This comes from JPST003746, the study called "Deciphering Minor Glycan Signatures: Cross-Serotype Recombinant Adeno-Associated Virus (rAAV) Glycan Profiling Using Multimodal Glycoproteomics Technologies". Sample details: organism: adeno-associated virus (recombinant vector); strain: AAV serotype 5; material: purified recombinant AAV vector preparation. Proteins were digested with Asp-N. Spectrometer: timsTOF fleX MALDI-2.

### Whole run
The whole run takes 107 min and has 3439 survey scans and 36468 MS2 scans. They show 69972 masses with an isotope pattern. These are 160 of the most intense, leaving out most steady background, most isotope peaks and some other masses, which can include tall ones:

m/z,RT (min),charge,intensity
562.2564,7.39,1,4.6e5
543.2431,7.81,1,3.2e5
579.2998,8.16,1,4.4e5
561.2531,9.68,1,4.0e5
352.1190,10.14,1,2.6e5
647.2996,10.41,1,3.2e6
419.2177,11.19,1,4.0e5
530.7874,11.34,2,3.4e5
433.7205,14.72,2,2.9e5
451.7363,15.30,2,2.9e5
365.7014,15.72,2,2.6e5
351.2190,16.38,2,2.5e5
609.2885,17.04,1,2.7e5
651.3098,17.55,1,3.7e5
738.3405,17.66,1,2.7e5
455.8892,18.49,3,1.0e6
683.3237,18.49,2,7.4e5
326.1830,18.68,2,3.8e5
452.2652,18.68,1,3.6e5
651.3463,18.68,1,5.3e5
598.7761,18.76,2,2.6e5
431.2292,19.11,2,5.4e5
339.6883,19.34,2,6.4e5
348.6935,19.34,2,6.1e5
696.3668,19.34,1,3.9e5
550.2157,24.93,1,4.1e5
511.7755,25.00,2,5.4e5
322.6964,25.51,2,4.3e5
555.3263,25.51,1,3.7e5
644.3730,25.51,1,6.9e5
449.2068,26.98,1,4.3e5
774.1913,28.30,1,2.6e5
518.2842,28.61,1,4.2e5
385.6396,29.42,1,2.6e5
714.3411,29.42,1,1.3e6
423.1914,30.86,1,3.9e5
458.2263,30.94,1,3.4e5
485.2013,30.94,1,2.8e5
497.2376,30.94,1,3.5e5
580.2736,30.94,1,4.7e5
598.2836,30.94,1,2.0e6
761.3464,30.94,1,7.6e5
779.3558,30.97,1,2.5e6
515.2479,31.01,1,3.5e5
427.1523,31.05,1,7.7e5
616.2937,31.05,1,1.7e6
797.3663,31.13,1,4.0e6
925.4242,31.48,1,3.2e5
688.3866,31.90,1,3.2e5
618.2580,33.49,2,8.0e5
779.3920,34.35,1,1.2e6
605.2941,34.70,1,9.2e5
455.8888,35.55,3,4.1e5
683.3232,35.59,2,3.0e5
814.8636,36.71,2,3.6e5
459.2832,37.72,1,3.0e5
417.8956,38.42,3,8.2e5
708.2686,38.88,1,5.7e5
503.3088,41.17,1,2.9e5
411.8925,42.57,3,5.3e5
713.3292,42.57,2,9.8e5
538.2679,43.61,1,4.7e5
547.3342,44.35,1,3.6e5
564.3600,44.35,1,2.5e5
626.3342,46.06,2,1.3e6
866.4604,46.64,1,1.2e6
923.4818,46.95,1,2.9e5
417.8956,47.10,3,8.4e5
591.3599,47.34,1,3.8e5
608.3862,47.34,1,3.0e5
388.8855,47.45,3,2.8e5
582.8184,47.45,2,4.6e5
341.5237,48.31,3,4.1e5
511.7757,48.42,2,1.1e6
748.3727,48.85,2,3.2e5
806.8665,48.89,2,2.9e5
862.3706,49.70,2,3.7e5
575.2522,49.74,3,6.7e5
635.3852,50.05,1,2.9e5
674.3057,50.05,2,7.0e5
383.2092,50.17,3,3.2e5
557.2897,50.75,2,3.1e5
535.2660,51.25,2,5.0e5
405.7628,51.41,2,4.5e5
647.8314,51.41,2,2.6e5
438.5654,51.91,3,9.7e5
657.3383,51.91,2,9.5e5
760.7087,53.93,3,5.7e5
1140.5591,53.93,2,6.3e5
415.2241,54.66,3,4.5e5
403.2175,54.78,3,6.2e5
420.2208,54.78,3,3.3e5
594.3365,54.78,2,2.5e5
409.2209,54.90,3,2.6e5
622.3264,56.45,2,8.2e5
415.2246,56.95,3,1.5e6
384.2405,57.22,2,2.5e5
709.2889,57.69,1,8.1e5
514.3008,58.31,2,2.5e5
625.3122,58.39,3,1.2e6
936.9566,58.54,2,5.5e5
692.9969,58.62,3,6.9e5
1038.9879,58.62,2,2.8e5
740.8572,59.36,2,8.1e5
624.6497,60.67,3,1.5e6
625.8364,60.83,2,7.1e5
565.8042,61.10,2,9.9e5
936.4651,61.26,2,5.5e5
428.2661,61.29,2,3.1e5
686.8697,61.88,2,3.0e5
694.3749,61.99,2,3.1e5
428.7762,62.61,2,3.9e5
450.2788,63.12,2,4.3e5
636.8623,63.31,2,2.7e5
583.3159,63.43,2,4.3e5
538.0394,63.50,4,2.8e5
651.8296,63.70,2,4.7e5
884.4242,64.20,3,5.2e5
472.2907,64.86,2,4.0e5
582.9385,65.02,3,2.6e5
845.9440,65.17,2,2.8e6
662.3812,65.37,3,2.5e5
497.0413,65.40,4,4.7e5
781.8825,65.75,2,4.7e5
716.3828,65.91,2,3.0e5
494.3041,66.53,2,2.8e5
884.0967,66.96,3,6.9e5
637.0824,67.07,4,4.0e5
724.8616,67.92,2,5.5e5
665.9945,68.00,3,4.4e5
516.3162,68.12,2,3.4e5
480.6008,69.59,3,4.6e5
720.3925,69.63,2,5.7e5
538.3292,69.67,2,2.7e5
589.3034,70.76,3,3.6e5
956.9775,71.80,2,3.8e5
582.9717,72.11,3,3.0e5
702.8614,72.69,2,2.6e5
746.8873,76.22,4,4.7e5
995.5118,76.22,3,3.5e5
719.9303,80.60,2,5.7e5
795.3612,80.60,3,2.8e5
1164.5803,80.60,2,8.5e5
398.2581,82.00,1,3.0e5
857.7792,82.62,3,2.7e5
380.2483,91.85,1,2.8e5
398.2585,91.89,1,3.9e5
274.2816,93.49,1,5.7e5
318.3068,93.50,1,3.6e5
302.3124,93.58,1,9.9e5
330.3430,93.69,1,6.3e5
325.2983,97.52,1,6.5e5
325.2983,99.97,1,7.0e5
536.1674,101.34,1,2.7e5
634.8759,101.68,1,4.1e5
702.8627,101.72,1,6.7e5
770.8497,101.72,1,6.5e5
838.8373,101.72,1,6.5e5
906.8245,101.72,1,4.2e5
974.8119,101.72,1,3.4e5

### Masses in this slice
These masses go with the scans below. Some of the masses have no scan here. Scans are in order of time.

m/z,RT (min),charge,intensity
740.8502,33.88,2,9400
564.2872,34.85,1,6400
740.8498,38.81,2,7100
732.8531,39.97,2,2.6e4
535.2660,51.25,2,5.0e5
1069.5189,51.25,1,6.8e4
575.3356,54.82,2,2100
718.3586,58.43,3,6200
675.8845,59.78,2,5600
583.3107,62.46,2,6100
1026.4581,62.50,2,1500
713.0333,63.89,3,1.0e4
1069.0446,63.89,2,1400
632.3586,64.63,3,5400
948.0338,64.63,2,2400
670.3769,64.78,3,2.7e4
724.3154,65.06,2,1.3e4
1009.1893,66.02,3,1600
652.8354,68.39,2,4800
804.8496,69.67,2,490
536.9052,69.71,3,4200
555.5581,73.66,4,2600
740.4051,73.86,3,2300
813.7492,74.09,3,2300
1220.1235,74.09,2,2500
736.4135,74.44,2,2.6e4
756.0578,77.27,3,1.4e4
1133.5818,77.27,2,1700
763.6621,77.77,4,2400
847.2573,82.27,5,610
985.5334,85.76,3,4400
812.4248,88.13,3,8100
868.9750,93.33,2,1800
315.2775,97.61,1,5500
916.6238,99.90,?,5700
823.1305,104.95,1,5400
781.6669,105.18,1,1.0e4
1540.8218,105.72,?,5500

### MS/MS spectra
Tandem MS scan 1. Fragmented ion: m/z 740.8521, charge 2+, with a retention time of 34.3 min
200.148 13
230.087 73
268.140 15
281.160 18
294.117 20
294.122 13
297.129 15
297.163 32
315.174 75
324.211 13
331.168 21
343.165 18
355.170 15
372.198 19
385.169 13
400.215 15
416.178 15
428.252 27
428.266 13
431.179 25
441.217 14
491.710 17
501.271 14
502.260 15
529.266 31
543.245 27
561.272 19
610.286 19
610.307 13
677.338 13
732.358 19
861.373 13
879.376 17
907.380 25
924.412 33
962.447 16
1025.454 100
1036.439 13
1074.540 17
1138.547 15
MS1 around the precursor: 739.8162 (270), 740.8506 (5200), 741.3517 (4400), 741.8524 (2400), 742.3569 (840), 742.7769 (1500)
Suggested sequence: DGGILTANEKSTM(ox)Q
Est. probability: 0.90
Peak labels:
294.117 → y2 +M(ox)Q
610.286 → y5 +KST
924.412 → y8 +ANE
1025.454 → y9 +T
1138.547 → y10 +L
343.165 → b4
907.380 → y8-NH3
1074.540 → y10-CH4SO
561.272 → y10-NH3^2
610.307 → b7-H2O
416.178 → TANE internal

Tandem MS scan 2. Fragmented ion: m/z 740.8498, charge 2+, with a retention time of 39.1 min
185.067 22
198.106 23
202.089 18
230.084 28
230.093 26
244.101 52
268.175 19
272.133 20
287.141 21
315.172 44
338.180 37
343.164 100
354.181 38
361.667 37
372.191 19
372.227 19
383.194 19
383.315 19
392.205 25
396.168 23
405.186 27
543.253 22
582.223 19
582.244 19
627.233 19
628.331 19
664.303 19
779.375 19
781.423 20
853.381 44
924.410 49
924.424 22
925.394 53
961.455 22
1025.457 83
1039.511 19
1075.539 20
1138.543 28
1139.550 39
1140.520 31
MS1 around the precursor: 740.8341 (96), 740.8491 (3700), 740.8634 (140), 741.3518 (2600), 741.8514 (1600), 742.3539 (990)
Same precursor as scan 1, but 5 min later. The peaks in common include scan 1's b4, y8, y9 and y10.
Suggested sequence: DGGILTANEKSTM(ox)Q
Est. probability: 0.90
Peak labels:
853.381 → y7
924.410 → y8 +A
1025.457 → y9 +T
1138.543 → y10 +L
343.164 → b4
628.331 → b7 +LTA
961.455 → y9-CH4SO
354.181 → NEK-H2O internal
372.191 → NEK internal
1139.550 → y10 M+1

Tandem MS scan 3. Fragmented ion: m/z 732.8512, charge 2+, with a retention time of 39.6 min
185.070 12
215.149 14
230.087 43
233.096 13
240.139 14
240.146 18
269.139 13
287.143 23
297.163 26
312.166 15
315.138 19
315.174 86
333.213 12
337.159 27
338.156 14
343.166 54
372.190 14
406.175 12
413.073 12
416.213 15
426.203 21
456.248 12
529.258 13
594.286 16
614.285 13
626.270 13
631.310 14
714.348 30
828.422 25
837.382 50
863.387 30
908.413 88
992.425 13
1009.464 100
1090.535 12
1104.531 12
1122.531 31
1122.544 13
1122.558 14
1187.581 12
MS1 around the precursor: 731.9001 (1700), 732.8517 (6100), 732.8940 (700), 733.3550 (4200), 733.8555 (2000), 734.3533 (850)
Relative to scan 2, the neutral mass is about 16.00 Da lighter. Shared peaks include that scan's b4. Moved by the same mass: scan 2's y7 to 837.382, y8 to 908.413, y9 to 1009.464, y10 to 1122.544.
Suggested sequence: DGGILTANEKSTMQ
Est. probability: 0.90
Peak labels:
594.286 → y5
837.382 → y7 +NE
908.413 → y8 +A
1009.464 → y9 +T
1122.544 → y10 +L
343.166 → b4
456.248 → b5 +L
1187.581 → b12
992.425 → y9-NH3
1104.531 → y10-H2O
372.190 → NEK internal

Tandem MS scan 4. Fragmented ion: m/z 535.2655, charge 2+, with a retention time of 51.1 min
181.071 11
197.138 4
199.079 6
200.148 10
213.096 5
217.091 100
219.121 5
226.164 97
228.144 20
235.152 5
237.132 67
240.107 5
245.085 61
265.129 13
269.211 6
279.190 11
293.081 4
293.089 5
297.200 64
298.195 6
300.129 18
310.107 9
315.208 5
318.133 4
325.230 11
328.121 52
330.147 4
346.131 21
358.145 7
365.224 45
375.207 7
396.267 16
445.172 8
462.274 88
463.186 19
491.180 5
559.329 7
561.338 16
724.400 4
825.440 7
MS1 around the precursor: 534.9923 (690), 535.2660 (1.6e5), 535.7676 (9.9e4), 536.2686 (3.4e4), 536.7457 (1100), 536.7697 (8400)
Suggested sequence: DETYVPKAF
Est. probability: 0.99
Peak labels:
365.224 → y3 +KAF
462.274 → y4 +P
561.338 → y5 +V
724.400 → y6 +Y
825.440 → y7 +T
346.131 → b3 +DET
491.180 → b4-H2O
318.133 → a3

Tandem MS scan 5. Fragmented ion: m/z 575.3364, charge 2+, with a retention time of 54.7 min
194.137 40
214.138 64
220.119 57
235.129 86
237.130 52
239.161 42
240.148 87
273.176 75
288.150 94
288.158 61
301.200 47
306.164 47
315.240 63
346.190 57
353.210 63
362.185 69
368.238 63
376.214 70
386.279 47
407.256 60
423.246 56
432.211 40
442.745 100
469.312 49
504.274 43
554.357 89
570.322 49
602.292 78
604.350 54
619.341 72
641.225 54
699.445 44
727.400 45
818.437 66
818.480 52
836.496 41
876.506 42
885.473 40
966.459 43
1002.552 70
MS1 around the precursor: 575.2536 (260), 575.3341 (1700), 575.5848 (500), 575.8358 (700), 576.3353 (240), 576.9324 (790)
Suggested sequence: DVVHPAAKTLV
Est. probability: 0.90
Peak labels:
699.445 → y7
836.496 → y8 +H
818.437 → b8
818.480 → y8-H2O

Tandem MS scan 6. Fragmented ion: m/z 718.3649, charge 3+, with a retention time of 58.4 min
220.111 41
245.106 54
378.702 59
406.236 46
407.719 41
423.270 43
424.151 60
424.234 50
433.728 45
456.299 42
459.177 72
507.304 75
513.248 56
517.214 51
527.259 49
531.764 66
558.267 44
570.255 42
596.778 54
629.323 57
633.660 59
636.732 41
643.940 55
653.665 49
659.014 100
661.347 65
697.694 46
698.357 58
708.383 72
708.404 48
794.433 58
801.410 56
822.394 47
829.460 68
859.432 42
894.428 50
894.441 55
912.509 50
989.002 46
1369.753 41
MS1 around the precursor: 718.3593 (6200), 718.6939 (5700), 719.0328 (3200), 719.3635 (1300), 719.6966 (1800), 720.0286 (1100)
Suggested sequence: (ac)-SSGNAKIGHPAPNFKATAVM(ox)P
Est. probability: 0.60
Peak labels:
459.177 → b5
894.441 → b9
531.764 → b11^2 +PA
570.255 → b6-NH3
801.410 → b16-H2O^2

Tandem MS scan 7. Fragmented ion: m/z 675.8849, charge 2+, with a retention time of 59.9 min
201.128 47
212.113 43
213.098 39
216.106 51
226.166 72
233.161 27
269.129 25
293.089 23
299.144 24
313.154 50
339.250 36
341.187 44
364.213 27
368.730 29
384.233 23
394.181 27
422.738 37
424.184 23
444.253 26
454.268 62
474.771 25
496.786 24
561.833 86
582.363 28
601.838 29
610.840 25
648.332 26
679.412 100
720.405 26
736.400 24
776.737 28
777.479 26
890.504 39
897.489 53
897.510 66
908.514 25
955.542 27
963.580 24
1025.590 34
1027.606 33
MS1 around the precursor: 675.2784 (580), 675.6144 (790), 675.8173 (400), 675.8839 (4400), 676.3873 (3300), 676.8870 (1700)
Suggested sequence: DLPKKM(ox)APLQPP
Est. probability: 0.90
Peak labels:
341.187 → y3 +QPP
1025.590 → y9
454.268 → b4
582.363 → b5 +K
897.489 → b8 +M(ox)AP
496.786 → b9-H2O^2

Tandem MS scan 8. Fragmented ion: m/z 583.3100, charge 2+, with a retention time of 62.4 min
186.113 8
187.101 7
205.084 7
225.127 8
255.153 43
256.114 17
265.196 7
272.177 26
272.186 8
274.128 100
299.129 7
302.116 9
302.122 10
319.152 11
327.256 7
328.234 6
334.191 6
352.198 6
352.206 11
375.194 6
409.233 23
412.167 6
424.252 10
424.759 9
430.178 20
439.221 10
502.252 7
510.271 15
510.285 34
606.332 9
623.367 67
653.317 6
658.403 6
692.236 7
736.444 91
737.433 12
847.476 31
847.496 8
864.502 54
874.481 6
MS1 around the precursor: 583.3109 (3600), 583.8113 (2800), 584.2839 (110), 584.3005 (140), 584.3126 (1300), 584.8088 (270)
Suggested sequence: DWQLITHPR
Est. probability: 0.99
Peak labels:
272.177 → y2 +PR
409.233 → y3 +H
510.285 → y4 +T
623.367 → y5 +I
736.444 → y6 +L
864.502 → y7 +Q
302.116 → b2 +DW
430.178 → b3 +Q
606.332 → y5-NH3
847.476 → y7-NH3
424.252 → y7-NH3^2
412.167 → b3-H2O
439.221 → b7-NH3^2
334.191 → ITH-H2O internal
352.198 → ITH internal

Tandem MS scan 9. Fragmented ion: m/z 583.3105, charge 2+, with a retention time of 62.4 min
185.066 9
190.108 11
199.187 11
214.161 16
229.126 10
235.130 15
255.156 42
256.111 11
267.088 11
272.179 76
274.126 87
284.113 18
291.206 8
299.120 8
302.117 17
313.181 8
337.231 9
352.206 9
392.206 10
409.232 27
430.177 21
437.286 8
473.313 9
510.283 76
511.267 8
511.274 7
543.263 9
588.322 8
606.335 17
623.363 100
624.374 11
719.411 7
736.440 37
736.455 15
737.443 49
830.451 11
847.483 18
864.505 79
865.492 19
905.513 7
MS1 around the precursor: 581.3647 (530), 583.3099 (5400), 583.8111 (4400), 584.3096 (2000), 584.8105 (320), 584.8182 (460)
Same precursor as scan 8 and at about the same time. Recurring here: scan 8's b2, b3, y2, y3, y4, y5, y6 and y7.
Suggested sequence: DWQLITHPR
Est. probability: 0.99
Peak labels:
272.179 → y2 +PR
409.232 → y3 +H
510.283 → y4 +T
623.363 → y5 +I
736.440 → y6 +L
864.505 → y7 +Q
302.117 → b2 +DW
430.177 → b3 +Q
543.263 → b4 +L
392.206 → y3-NH3
606.335 → y5-NH3
719.411 → y6-NH3
847.483 → y7-NH3

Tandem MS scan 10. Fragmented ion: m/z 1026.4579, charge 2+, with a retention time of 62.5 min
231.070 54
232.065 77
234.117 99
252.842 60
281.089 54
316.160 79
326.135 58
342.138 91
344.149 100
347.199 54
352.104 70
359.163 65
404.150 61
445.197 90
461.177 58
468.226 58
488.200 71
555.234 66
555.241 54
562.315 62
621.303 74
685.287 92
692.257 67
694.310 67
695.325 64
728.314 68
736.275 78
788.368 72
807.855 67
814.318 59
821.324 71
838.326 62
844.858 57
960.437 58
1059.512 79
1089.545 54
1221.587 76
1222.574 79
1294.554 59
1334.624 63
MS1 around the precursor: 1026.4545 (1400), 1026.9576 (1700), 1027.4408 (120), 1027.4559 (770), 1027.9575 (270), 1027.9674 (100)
Suggested sequence: DDITQEEYGEFYKSLTN
Est. probability: 0.90
Peak labels:
347.199 → y3 +LTN
1221.587 → y10
344.149 → b3 +DDI
445.197 → b4 +T
960.437 → b16^2
326.135 → b3-H2O
555.241 → b5-H2O
814.318 → b7-NH3
844.858 → b14-NH3^2
488.200 → TQEE internal

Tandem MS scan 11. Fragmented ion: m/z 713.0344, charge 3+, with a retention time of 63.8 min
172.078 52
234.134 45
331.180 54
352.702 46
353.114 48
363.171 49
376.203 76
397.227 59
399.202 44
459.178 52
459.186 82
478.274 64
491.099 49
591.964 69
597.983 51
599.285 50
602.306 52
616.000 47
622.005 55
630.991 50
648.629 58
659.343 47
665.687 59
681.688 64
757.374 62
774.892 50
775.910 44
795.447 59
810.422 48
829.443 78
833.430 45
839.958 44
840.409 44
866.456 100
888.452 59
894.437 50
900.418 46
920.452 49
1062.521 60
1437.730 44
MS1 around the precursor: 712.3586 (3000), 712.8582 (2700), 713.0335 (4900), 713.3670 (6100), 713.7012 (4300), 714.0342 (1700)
Suggested sequence: (ac)-SSGNAKIGHPAPNFKATAVMP
Est. probability: 0.90
Peak labels:
1437.730 → y14
775.910 → y15^2 +I
839.958 → y16^2 +K
622.005 → y18^3 +NA
459.186 → b5
757.374 → b8 +KIG
894.437 → b9 +H
1062.521 → b11 +PA
774.892 → b15^2
810.422 → b16^2 +A
399.202 → y4-H2O
866.456 → y17-H2O^2

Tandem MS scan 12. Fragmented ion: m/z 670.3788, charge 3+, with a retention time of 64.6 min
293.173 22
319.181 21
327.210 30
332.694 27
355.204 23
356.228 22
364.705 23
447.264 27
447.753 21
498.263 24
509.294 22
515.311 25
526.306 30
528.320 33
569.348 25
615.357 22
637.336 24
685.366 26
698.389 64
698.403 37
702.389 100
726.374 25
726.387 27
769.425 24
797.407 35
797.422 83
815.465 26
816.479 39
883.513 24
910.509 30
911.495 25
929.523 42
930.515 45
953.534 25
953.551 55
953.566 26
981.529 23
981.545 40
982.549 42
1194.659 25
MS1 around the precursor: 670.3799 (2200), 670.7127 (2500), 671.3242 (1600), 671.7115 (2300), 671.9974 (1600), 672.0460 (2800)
Suggested sequence: EVARAQAALAVNISAARGLQ
Est. probability: 0.90
Peak labels:
615.357 → y6
702.389 → y7 +S
815.465 → y8 +I
929.523 → y9 +N
726.387 → b7
797.422 → b8 +A
910.509 → b9 +L
981.545 → b10 +A
1194.659 → b12 +VN
685.366 → y7-NH3
911.495 → y9-H2O
637.336 → b6-H2O
698.389 → a7
769.425 → a8
953.551 → a10
982.549 → b10 M+1

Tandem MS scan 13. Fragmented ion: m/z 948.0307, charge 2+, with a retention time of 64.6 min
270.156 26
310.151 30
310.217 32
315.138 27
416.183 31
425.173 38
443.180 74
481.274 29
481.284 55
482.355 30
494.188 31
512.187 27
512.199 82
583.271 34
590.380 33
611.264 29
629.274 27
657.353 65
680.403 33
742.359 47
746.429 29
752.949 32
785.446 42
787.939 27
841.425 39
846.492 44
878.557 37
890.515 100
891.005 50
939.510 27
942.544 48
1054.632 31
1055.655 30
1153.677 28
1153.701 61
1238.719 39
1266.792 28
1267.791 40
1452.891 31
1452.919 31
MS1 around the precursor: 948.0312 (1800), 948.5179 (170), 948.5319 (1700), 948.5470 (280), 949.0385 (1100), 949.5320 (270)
Suggested sequence: DPETSVLVLRKPGINVAS
Est. probability: 0.90
Peak labels:
657.353 → y7
785.446 → y8 +K
1054.632 → y10 +LR
1153.701 → y11 +V
1266.792 → y12 +L
1452.891 → y14 +SV
890.515 → y17^2 +PET
443.180 → b4
629.274 → b6 +SV
742.359 → b7 +L
841.425 → b8 +V
1238.719 → b11 +LRK
512.199 → b5-H2O
611.264 → b6-H2O
939.510 → parent-NH3^2
481.274 → PGINV internal
1267.791 → y12 M+1

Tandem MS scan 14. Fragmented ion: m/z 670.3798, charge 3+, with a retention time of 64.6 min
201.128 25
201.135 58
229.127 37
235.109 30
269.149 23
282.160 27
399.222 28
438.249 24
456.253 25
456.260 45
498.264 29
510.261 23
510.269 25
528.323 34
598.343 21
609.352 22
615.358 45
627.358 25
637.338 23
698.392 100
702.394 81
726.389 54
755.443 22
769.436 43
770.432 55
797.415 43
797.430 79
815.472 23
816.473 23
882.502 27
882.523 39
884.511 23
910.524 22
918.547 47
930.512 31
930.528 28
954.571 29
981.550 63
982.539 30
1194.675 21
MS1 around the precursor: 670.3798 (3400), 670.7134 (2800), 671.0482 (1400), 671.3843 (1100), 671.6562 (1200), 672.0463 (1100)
Same precursor as scan 12 and at about the same time. The peaks in common include that scan's b7, b8, b9, b10, b12, y6, y7 and y8.
Suggested sequence: EVARAQAALAVNISAARGLQ
Est. probability: 0.90
Peak labels:
615.358 → y6
702.394 → y7 +S
815.472 → y8 +I
456.260 → b4
726.389 → b7 +AQA
797.430 → b8 +A
399.222 → b8^2
910.524 → b9 +L
981.550 → b10 +A
1194.675 → b12 +VN
598.343 → y6-NH3
882.502 → y18-NH3^2
438.249 → b4-H2O
510.269 → b5-NH3
637.338 → b6-H2O
201.128 → a2
769.436 → a8
882.523 → a9
816.473 → y8 M+1

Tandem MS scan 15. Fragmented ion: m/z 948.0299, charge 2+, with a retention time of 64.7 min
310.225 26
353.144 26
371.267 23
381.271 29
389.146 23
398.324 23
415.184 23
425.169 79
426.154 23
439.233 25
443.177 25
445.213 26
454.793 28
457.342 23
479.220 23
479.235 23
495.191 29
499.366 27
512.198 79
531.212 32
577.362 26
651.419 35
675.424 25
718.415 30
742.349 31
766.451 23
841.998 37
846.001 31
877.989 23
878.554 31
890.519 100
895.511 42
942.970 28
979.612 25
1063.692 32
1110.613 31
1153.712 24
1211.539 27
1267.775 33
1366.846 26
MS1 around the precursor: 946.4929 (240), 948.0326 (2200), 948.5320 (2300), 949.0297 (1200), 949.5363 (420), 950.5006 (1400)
Same precursor as scan 13 and at about the same time. Shared peaks include scan 13's b4, b7, y11 and y17^2.
Suggested sequence: DPETSVLVLRKPGINVAS
Est. probability: 0.90
Peak labels:
1153.712 → y11
577.362 → y11^2
841.998 → y16^2
890.519 → y17^2 +P
443.177 → b4
742.349 → b7 +SVL
1110.613 → b10 +VLR
895.511 → b17^2
425.169 → b4-H2O
512.198 → b5-H2O
415.184 → a4

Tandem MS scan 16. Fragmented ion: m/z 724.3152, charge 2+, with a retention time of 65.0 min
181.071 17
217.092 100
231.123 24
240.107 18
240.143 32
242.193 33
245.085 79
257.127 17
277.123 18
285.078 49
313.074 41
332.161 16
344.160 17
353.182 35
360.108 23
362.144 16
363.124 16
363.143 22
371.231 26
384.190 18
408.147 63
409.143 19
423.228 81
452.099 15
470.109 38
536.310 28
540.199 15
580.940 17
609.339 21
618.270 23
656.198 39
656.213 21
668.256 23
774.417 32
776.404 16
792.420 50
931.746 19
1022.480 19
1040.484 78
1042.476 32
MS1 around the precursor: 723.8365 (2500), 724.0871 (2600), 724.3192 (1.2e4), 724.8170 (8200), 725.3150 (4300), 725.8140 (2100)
Suggested sequence: DEYC[+45.9877]VQQLKEF
Est. probability: 0.90
Peak labels:
423.228 → y3 +KEF
536.310 → y4 +L
792.420 → y6 +QQ
1040.484 → y8 +C[+45.9877]V
408.147 → b3 +DEY
656.213 → b5 +C[+45.9877]V
277.123 → y2-H2O
774.417 → y6-H2O
1022.480 → y8-H2O
371.231 → LKE internal
540.199 → YC[+45.9877]VQ internal

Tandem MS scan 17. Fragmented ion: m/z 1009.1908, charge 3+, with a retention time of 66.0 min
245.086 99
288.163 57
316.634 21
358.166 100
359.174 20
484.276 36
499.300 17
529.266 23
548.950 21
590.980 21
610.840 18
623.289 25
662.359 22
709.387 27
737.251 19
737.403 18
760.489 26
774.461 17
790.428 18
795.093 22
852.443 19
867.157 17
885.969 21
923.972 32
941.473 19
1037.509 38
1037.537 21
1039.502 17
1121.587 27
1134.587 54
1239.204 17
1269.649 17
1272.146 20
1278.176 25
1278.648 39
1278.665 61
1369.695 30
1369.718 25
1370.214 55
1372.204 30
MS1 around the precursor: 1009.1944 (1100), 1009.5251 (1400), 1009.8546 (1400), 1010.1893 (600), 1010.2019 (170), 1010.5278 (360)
Suggested sequence: DEILPTTPISEQKGGKPEPPAMPQPVPTA
Est. probability: 0.60
Peak labels:
288.163 → y3 +PTA
484.276 → y5 +PV
709.387 → y7 +PQ
1278.176 → y25^2
358.166 → b3 +DEI
1369.718 → b26^2
1269.649 → y25-NH3^2
1370.214 → b26^2 M+1

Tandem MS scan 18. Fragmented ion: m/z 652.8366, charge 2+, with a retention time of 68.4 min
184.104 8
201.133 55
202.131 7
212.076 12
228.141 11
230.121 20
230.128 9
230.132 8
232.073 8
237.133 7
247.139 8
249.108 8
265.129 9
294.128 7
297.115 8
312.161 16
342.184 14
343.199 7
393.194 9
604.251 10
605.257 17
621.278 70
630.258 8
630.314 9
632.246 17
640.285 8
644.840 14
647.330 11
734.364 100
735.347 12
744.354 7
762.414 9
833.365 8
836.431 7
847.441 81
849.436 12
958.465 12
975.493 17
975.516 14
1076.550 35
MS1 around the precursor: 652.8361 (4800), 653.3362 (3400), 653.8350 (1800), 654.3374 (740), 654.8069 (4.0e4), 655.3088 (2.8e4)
Suggested sequence: DLTQLLNNMRS
Est. probability: 0.99
Peak labels:
393.194 → y3 +MRS
621.278 → y5 +NN
734.364 → y6 +L
847.441 → y7 +L
975.493 → y8 +Q
1076.550 → y9 +T
604.251 → y5-NH3
958.465 → y8-NH3
312.161 → b3-H2O
343.199 → LTQ internal

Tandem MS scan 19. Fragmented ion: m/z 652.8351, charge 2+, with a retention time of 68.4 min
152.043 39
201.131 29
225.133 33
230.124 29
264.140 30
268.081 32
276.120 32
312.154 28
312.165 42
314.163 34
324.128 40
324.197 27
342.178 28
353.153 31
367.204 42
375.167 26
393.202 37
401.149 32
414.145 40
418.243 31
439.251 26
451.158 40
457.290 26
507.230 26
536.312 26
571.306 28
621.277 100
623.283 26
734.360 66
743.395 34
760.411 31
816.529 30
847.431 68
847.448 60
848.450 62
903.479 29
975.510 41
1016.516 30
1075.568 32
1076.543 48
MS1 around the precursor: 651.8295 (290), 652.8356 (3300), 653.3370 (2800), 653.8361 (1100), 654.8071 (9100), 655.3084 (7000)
The same precursor as scan 18 and at about the same time. The peaks in common include scan 18's y5, y6, y7, y8 and y9.
Suggested sequence: DLTQLLNNMRS
Est. probability: 0.99
Peak labels:
507.230 → y4
621.277 → y5 +N
734.360 → y6 +L
847.448 → y7 +L
975.510 → y8 +Q
1076.543 → y9 +T
571.306 → b5
312.154 → b3-H2O
342.178 → LNN internal
848.450 → y7 M+1

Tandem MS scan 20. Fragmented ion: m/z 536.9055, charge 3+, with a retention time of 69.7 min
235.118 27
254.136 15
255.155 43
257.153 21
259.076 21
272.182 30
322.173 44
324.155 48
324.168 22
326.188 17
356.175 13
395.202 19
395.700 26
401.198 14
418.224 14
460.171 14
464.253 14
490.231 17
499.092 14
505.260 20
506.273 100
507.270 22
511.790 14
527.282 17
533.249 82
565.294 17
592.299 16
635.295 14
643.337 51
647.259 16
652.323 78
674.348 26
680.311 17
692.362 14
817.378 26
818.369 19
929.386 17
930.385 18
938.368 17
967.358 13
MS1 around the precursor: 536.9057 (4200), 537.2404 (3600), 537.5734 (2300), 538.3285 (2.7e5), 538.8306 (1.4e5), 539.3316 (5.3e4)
Suggested sequence: DFNRFHC[+45.9877]HFSPR
Est. probability: 0.90
Peak labels:
506.273 → y4
643.337 → y5 +H
322.173 → y5^2
929.386 → y7 +HC[+45.9877]
533.249 → b4
680.311 → b5 +F
817.378 → b6 +H
652.323 → a5
418.224 → FNR internal
565.294 → FNRF internal
930.385 → y7 M+1

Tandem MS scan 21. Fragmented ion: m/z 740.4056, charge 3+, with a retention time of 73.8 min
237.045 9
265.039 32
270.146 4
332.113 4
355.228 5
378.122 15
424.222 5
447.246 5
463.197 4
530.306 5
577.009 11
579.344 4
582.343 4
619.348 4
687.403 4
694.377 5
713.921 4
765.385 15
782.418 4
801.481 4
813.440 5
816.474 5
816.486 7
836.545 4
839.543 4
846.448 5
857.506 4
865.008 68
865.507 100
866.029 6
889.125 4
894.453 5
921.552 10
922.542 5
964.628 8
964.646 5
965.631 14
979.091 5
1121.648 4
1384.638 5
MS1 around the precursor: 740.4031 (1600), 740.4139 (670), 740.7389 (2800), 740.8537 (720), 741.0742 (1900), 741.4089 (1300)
Suggested sequence: DC[+45.9877]ILPPTRPTDKPLRLPLQ
Est. probability: 0.90
Peak labels:
836.545 → y7
964.628 → y8 +K
816.486 → y14^2
865.008 → y15^2 +P
921.552 → y16^2 +L
378.122 → b3 +DC[+45.9877]I
582.343 → y10-NH3^2
865.507 → y15^2 M+1

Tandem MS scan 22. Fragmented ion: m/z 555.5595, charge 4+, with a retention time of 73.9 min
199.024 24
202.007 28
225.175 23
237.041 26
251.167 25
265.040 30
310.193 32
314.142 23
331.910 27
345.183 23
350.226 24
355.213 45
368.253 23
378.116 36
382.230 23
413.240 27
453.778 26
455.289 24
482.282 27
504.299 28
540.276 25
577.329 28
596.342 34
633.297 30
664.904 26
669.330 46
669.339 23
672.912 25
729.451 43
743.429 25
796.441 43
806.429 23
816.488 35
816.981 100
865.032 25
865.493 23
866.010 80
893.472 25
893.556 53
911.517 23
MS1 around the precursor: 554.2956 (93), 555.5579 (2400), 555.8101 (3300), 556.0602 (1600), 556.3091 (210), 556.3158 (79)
Suggested sequence: DC[+45.9877]ILPPTRPTDKPLRLPLQ
Est. probability: 0.60
Peak labels:
816.488 → y14^2
378.116 → b3 +DC[+45.9877]I
237.041 → a2

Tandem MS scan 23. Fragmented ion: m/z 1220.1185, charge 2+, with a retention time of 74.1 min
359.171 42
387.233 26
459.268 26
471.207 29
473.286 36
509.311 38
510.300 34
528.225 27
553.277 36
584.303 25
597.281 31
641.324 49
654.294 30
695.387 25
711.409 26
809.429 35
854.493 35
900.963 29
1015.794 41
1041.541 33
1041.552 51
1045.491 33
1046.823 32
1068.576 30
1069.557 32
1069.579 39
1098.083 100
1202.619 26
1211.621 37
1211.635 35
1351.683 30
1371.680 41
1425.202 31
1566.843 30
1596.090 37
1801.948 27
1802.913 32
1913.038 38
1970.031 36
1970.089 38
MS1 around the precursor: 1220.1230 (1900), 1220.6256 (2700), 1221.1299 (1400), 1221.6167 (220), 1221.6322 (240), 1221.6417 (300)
Suggested sequence: DEIPALSVSRPQTGLSFLGPEPE
Est. probability: 0.90
Peak labels:
471.207 → y4
528.225 → y5 +G
641.324 → y6 +L
1371.680 → y13
900.963 → y17^2
1041.552 → y20^2 +PAL
1068.576 → b10
1098.083 → b21^2
1211.621 → parent-NH3^2
584.303 → PQTGLS internal
1069.579 → b10 M+1

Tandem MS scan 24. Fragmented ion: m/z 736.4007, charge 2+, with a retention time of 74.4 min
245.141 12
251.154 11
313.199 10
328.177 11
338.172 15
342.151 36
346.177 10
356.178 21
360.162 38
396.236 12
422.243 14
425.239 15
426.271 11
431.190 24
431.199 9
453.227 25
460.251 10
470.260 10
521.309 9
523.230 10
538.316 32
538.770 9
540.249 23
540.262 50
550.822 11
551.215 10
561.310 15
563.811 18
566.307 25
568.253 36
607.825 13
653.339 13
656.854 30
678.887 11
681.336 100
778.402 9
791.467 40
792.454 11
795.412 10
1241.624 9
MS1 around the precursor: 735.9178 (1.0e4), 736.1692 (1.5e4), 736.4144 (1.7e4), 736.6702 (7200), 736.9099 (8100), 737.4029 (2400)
Suggested sequence: DPFAHLPKSTFVL
Est. probability: 0.99
Peak labels:
791.467 → y7
396.236 → y7^2
521.309 → y9^2 +HL
678.887 → y12^2 +PFA
360.162 → b3 +DPF
431.190 → b4 +A
568.253 → b5 +H
681.336 → b6 +L
778.402 → b7 +P
1241.624 → b11
342.151 → b3-H2O
653.339 → a6
426.271 → LPKS internal
453.227 → PFAH internal
566.307 → PFAHL internal

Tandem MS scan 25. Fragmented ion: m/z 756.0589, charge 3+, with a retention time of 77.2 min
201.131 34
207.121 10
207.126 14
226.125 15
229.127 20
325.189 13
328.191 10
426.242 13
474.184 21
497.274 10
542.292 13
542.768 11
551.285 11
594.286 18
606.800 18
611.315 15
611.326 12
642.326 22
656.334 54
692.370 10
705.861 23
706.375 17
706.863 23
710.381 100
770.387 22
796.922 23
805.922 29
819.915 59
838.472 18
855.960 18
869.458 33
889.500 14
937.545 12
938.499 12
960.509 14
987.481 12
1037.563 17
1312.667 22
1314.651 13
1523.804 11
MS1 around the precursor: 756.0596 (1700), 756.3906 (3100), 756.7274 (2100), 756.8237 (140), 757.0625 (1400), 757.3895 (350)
Suggested sequence: DLVPAKEANVKC[+45.9877]PQVVISFY
Est. probability: 0.90
Peak labels:
328.191 → b3 +DLV
938.499 → b9
1037.563 → b10 +V
1314.651 → b12 +KC[+45.9877]
770.387 → b14^2 +PQ
819.915 → b15^2 +V
869.458 → b16^2 +V
606.800 → y10-NH3^2
656.334 → y11-NH3^2
960.509 → b18-H2O^2
325.189 → PQV internal
474.184 → C[+45.9877]PQV internal
497.274 → PAKEA internal
611.315 → PAKEAN internal

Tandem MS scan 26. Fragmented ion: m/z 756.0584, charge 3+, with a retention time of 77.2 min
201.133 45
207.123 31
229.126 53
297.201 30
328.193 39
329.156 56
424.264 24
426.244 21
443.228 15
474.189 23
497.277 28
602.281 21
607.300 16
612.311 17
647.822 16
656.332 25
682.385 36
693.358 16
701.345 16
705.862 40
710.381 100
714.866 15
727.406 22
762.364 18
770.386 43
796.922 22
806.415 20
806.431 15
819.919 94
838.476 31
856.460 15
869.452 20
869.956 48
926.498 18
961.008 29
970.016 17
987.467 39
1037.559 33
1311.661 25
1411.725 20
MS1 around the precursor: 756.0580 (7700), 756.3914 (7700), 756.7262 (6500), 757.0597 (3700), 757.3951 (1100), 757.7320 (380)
The same precursor as scan 25 and at about the same time. The peaks in common include scan 25's b10, b14^2, b15^2 and b16^2.
Suggested sequence: DLVPAKEANVKC[+45.9877]PQVVISFY
Est. probability: 0.90
Peak labels:
727.406 → y6
1037.559 → b10
1411.725 → b13 +KC[+45.9877]P
770.386 → b14^2 +Q
819.919 → b15^2 +V
869.452 → b16^2 +V
1311.661 → y11-NH3
656.332 → y11-NH3^2
806.431 → b8-H2O
961.008 → b18-NH3^2

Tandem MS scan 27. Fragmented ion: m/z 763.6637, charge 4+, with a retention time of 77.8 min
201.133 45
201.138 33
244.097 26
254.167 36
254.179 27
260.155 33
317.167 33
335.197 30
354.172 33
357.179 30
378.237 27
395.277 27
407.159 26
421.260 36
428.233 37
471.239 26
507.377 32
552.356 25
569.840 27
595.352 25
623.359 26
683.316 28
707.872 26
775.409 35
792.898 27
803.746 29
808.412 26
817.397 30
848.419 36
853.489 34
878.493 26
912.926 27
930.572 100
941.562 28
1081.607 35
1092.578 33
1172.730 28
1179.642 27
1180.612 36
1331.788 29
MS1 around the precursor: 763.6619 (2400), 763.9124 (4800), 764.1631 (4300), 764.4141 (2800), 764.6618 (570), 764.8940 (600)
Suggested sequence: DLQLERINVYYNEATGNKYVPRAILV
Est. probability: 0.60
Peak labels:
930.572 → y8
1172.730 → y10 +NK
1092.578 → y19^2
357.179 → b3 +DLQ
1081.607 → b9
817.397 → b13-NH3^2

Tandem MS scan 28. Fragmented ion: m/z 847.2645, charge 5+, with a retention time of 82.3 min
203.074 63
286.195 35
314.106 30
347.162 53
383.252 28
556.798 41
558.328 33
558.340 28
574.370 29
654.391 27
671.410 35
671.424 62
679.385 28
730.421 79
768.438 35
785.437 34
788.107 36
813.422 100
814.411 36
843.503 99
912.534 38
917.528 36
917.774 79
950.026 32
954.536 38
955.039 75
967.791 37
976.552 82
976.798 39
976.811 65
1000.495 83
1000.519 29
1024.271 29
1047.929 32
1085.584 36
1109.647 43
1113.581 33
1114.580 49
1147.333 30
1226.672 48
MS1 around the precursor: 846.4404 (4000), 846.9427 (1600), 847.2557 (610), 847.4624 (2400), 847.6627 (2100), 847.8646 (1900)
Suggested sequence: DDTSFGGNLGKAVFQAKKRVLEPFGLVEEGAKTAPTGKRI
Est. probability: 0.60
Peak labels:
574.370 → y5
671.424 → y6 +P
843.503 → y8 +TA
679.385 → y13^2
785.437 → y15^2 +LV
654.391 → y6-NH3

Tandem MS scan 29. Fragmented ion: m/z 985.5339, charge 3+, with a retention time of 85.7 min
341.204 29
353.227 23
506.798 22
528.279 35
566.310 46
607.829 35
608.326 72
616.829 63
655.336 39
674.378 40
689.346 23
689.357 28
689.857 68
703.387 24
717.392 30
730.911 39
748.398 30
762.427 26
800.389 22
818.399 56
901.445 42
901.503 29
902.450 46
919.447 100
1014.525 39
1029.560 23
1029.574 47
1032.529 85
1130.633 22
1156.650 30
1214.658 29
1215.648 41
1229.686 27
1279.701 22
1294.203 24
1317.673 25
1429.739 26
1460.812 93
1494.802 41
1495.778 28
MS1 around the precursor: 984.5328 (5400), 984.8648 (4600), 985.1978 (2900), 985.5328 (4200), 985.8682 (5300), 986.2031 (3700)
Suggested sequence: DSPNKLYTLVTYVPVTTFKNLQTVNV
Est. probability: 0.90
Peak labels:
1460.812 → y13
730.911 → y13^2
655.336 → b6
818.399 → b7 +Y
919.447 → b8 +T
1032.529 → b9 +L
566.310 → b10^2 +V
616.829 → b11^2 +T
1494.802 → b13 +YV
800.389 → b7-H2O
901.445 → b8-H2O
1014.525 → b9-H2O
1214.658 → b11-H2O
1215.648 → b11-NH3
607.829 → b11-H2O^2
608.326 → b11-NH3^2
689.357 → b12-H2O^2
689.857 → b12-NH3^2
717.392 → PNKLYT internal
902.450 → b8-H2O M+1

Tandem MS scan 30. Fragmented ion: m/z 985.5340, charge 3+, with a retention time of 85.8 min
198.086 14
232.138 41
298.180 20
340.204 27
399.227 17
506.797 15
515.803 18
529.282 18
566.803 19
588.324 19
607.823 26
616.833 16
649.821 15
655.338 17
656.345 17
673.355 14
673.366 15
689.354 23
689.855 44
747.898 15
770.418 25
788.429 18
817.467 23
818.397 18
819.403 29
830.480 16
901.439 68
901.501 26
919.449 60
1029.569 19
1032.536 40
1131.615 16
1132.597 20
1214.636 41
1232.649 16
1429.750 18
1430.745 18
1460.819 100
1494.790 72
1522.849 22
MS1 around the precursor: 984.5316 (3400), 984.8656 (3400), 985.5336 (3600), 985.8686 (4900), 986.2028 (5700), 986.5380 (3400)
The same precursor as scan 29 and at about the same time. Recurring here: scan 29's b6, b7, b8, b9, b11^2, b13 and y13.
Suggested sequence: DSPNKLYTLVTYVPVTTFKNLQTVNV
Est. probability: 0.90
Peak labels:
1460.819 → y13
655.338 → b6
818.397 → b7 +Y
919.449 → b8 +T
1032.536 → b9 +L
1131.615 → b10 +V
1232.649 → b11 +T
616.833 → b11^2
1494.790 → b13 +YV
747.898 → b13^2
770.418 → y7-NH3
673.366 → y12-H2O^2
901.439 → b8-H2O
1214.636 → b11-H2O
607.823 → b11-H2O^2
689.354 → b12-H2O^2
689.855 → b12-NH3^2
1132.597 → b20-H2O^2
399.227 → PVTT internal

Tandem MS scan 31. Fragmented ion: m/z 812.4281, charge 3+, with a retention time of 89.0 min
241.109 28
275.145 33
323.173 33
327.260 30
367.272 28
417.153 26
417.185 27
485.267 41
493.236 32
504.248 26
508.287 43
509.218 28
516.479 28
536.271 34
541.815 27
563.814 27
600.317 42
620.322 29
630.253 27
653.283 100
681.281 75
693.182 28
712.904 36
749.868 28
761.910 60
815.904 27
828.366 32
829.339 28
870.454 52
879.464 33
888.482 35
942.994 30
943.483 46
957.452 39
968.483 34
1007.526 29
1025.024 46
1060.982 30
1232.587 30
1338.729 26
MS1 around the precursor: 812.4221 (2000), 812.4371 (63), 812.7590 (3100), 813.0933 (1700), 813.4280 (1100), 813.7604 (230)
Suggested sequence: no peptide assigned

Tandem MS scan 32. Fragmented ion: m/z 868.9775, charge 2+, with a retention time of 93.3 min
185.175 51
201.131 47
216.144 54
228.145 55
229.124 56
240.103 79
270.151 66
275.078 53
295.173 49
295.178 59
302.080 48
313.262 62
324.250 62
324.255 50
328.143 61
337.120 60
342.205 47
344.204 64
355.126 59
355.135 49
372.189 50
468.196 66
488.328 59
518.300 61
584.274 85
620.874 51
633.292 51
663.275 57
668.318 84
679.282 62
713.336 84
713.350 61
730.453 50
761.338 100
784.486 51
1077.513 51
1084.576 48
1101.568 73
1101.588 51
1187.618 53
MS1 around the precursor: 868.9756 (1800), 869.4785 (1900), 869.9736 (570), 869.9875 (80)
Suggested sequence: DLLNQEIEFLKVLY
Est. probability: 0.60
Peak labels:
342.205 → b3 +DLL
713.350 → b6 +NQE

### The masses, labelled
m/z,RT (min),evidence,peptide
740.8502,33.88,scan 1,DGGILTANEKSTM(ox)Q
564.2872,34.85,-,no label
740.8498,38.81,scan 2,DGGILTANEKSTM(ox)Q
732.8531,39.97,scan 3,DGGILTANEKSTMQ
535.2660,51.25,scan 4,DETYVPKAF
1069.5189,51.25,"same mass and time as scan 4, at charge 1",DETYVPKAF
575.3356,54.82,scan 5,DVVHPAAKTLV
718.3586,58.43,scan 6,(ac)-SSGNAKIGHPAPNFKATAVM(ox)P (uncertain)
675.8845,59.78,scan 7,DLPKKM(ox)APLQPP
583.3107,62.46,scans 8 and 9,DWQLITHPR
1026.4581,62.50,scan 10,DDITQEEYGEFYKSLTN
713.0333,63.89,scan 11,(ac)-SSGNAKIGHPAPNFKATAVMP
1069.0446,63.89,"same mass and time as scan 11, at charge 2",(ac)-SSGNAKIGHPAPNFKATAVMP
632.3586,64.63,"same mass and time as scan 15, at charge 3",DPETSVLVLRKPGINVAS
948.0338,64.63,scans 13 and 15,DPETSVLVLRKPGINVAS
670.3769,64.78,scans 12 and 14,EVARAQAALAVNISAARGLQ
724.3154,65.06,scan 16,DEYC[+45.9877]VQQLKEF
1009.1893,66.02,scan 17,DEILPTTPISEQKGGKPEPPAMPQPVPTA (uncertain)
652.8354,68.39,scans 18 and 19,DLTQLLNNMRS
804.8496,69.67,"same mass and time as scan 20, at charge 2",DFNRFHC[+45.9877]HFSPR
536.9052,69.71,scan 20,DFNRFHC[+45.9877]HFSPR
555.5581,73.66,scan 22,DC[+45.9877]ILPPTRPTDKPLRLPLQ (uncertain)
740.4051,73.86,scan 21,DC[+45.9877]ILPPTRPTDKPLRLPLQ
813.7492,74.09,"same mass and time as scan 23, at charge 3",DEIPALSVSRPQTGLSFLGPEPE
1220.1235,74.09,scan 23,DEIPALSVSRPQTGLSFLGPEPE
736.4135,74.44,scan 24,DPFAHLPKSTFVL
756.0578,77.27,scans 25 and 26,DLVPAKEANVKC[+45.9877]PQVVISFY
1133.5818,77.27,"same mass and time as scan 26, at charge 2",DLVPAKEANVKC[+45.9877]PQVVISFY
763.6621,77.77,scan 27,DLQLERINVYYNEATGNKYVPRAILV (uncertain)
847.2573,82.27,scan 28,DDTSFGGNLGKAVFQAKKRVLEPFGLVEEGAKTAPTGKRI (uncertain)
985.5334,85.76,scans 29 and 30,DSPNKLYTLVTYVPVTTFKNLQTVNV
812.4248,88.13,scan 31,no label
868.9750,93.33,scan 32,DLLNQEIEFLKVLY (uncertain)
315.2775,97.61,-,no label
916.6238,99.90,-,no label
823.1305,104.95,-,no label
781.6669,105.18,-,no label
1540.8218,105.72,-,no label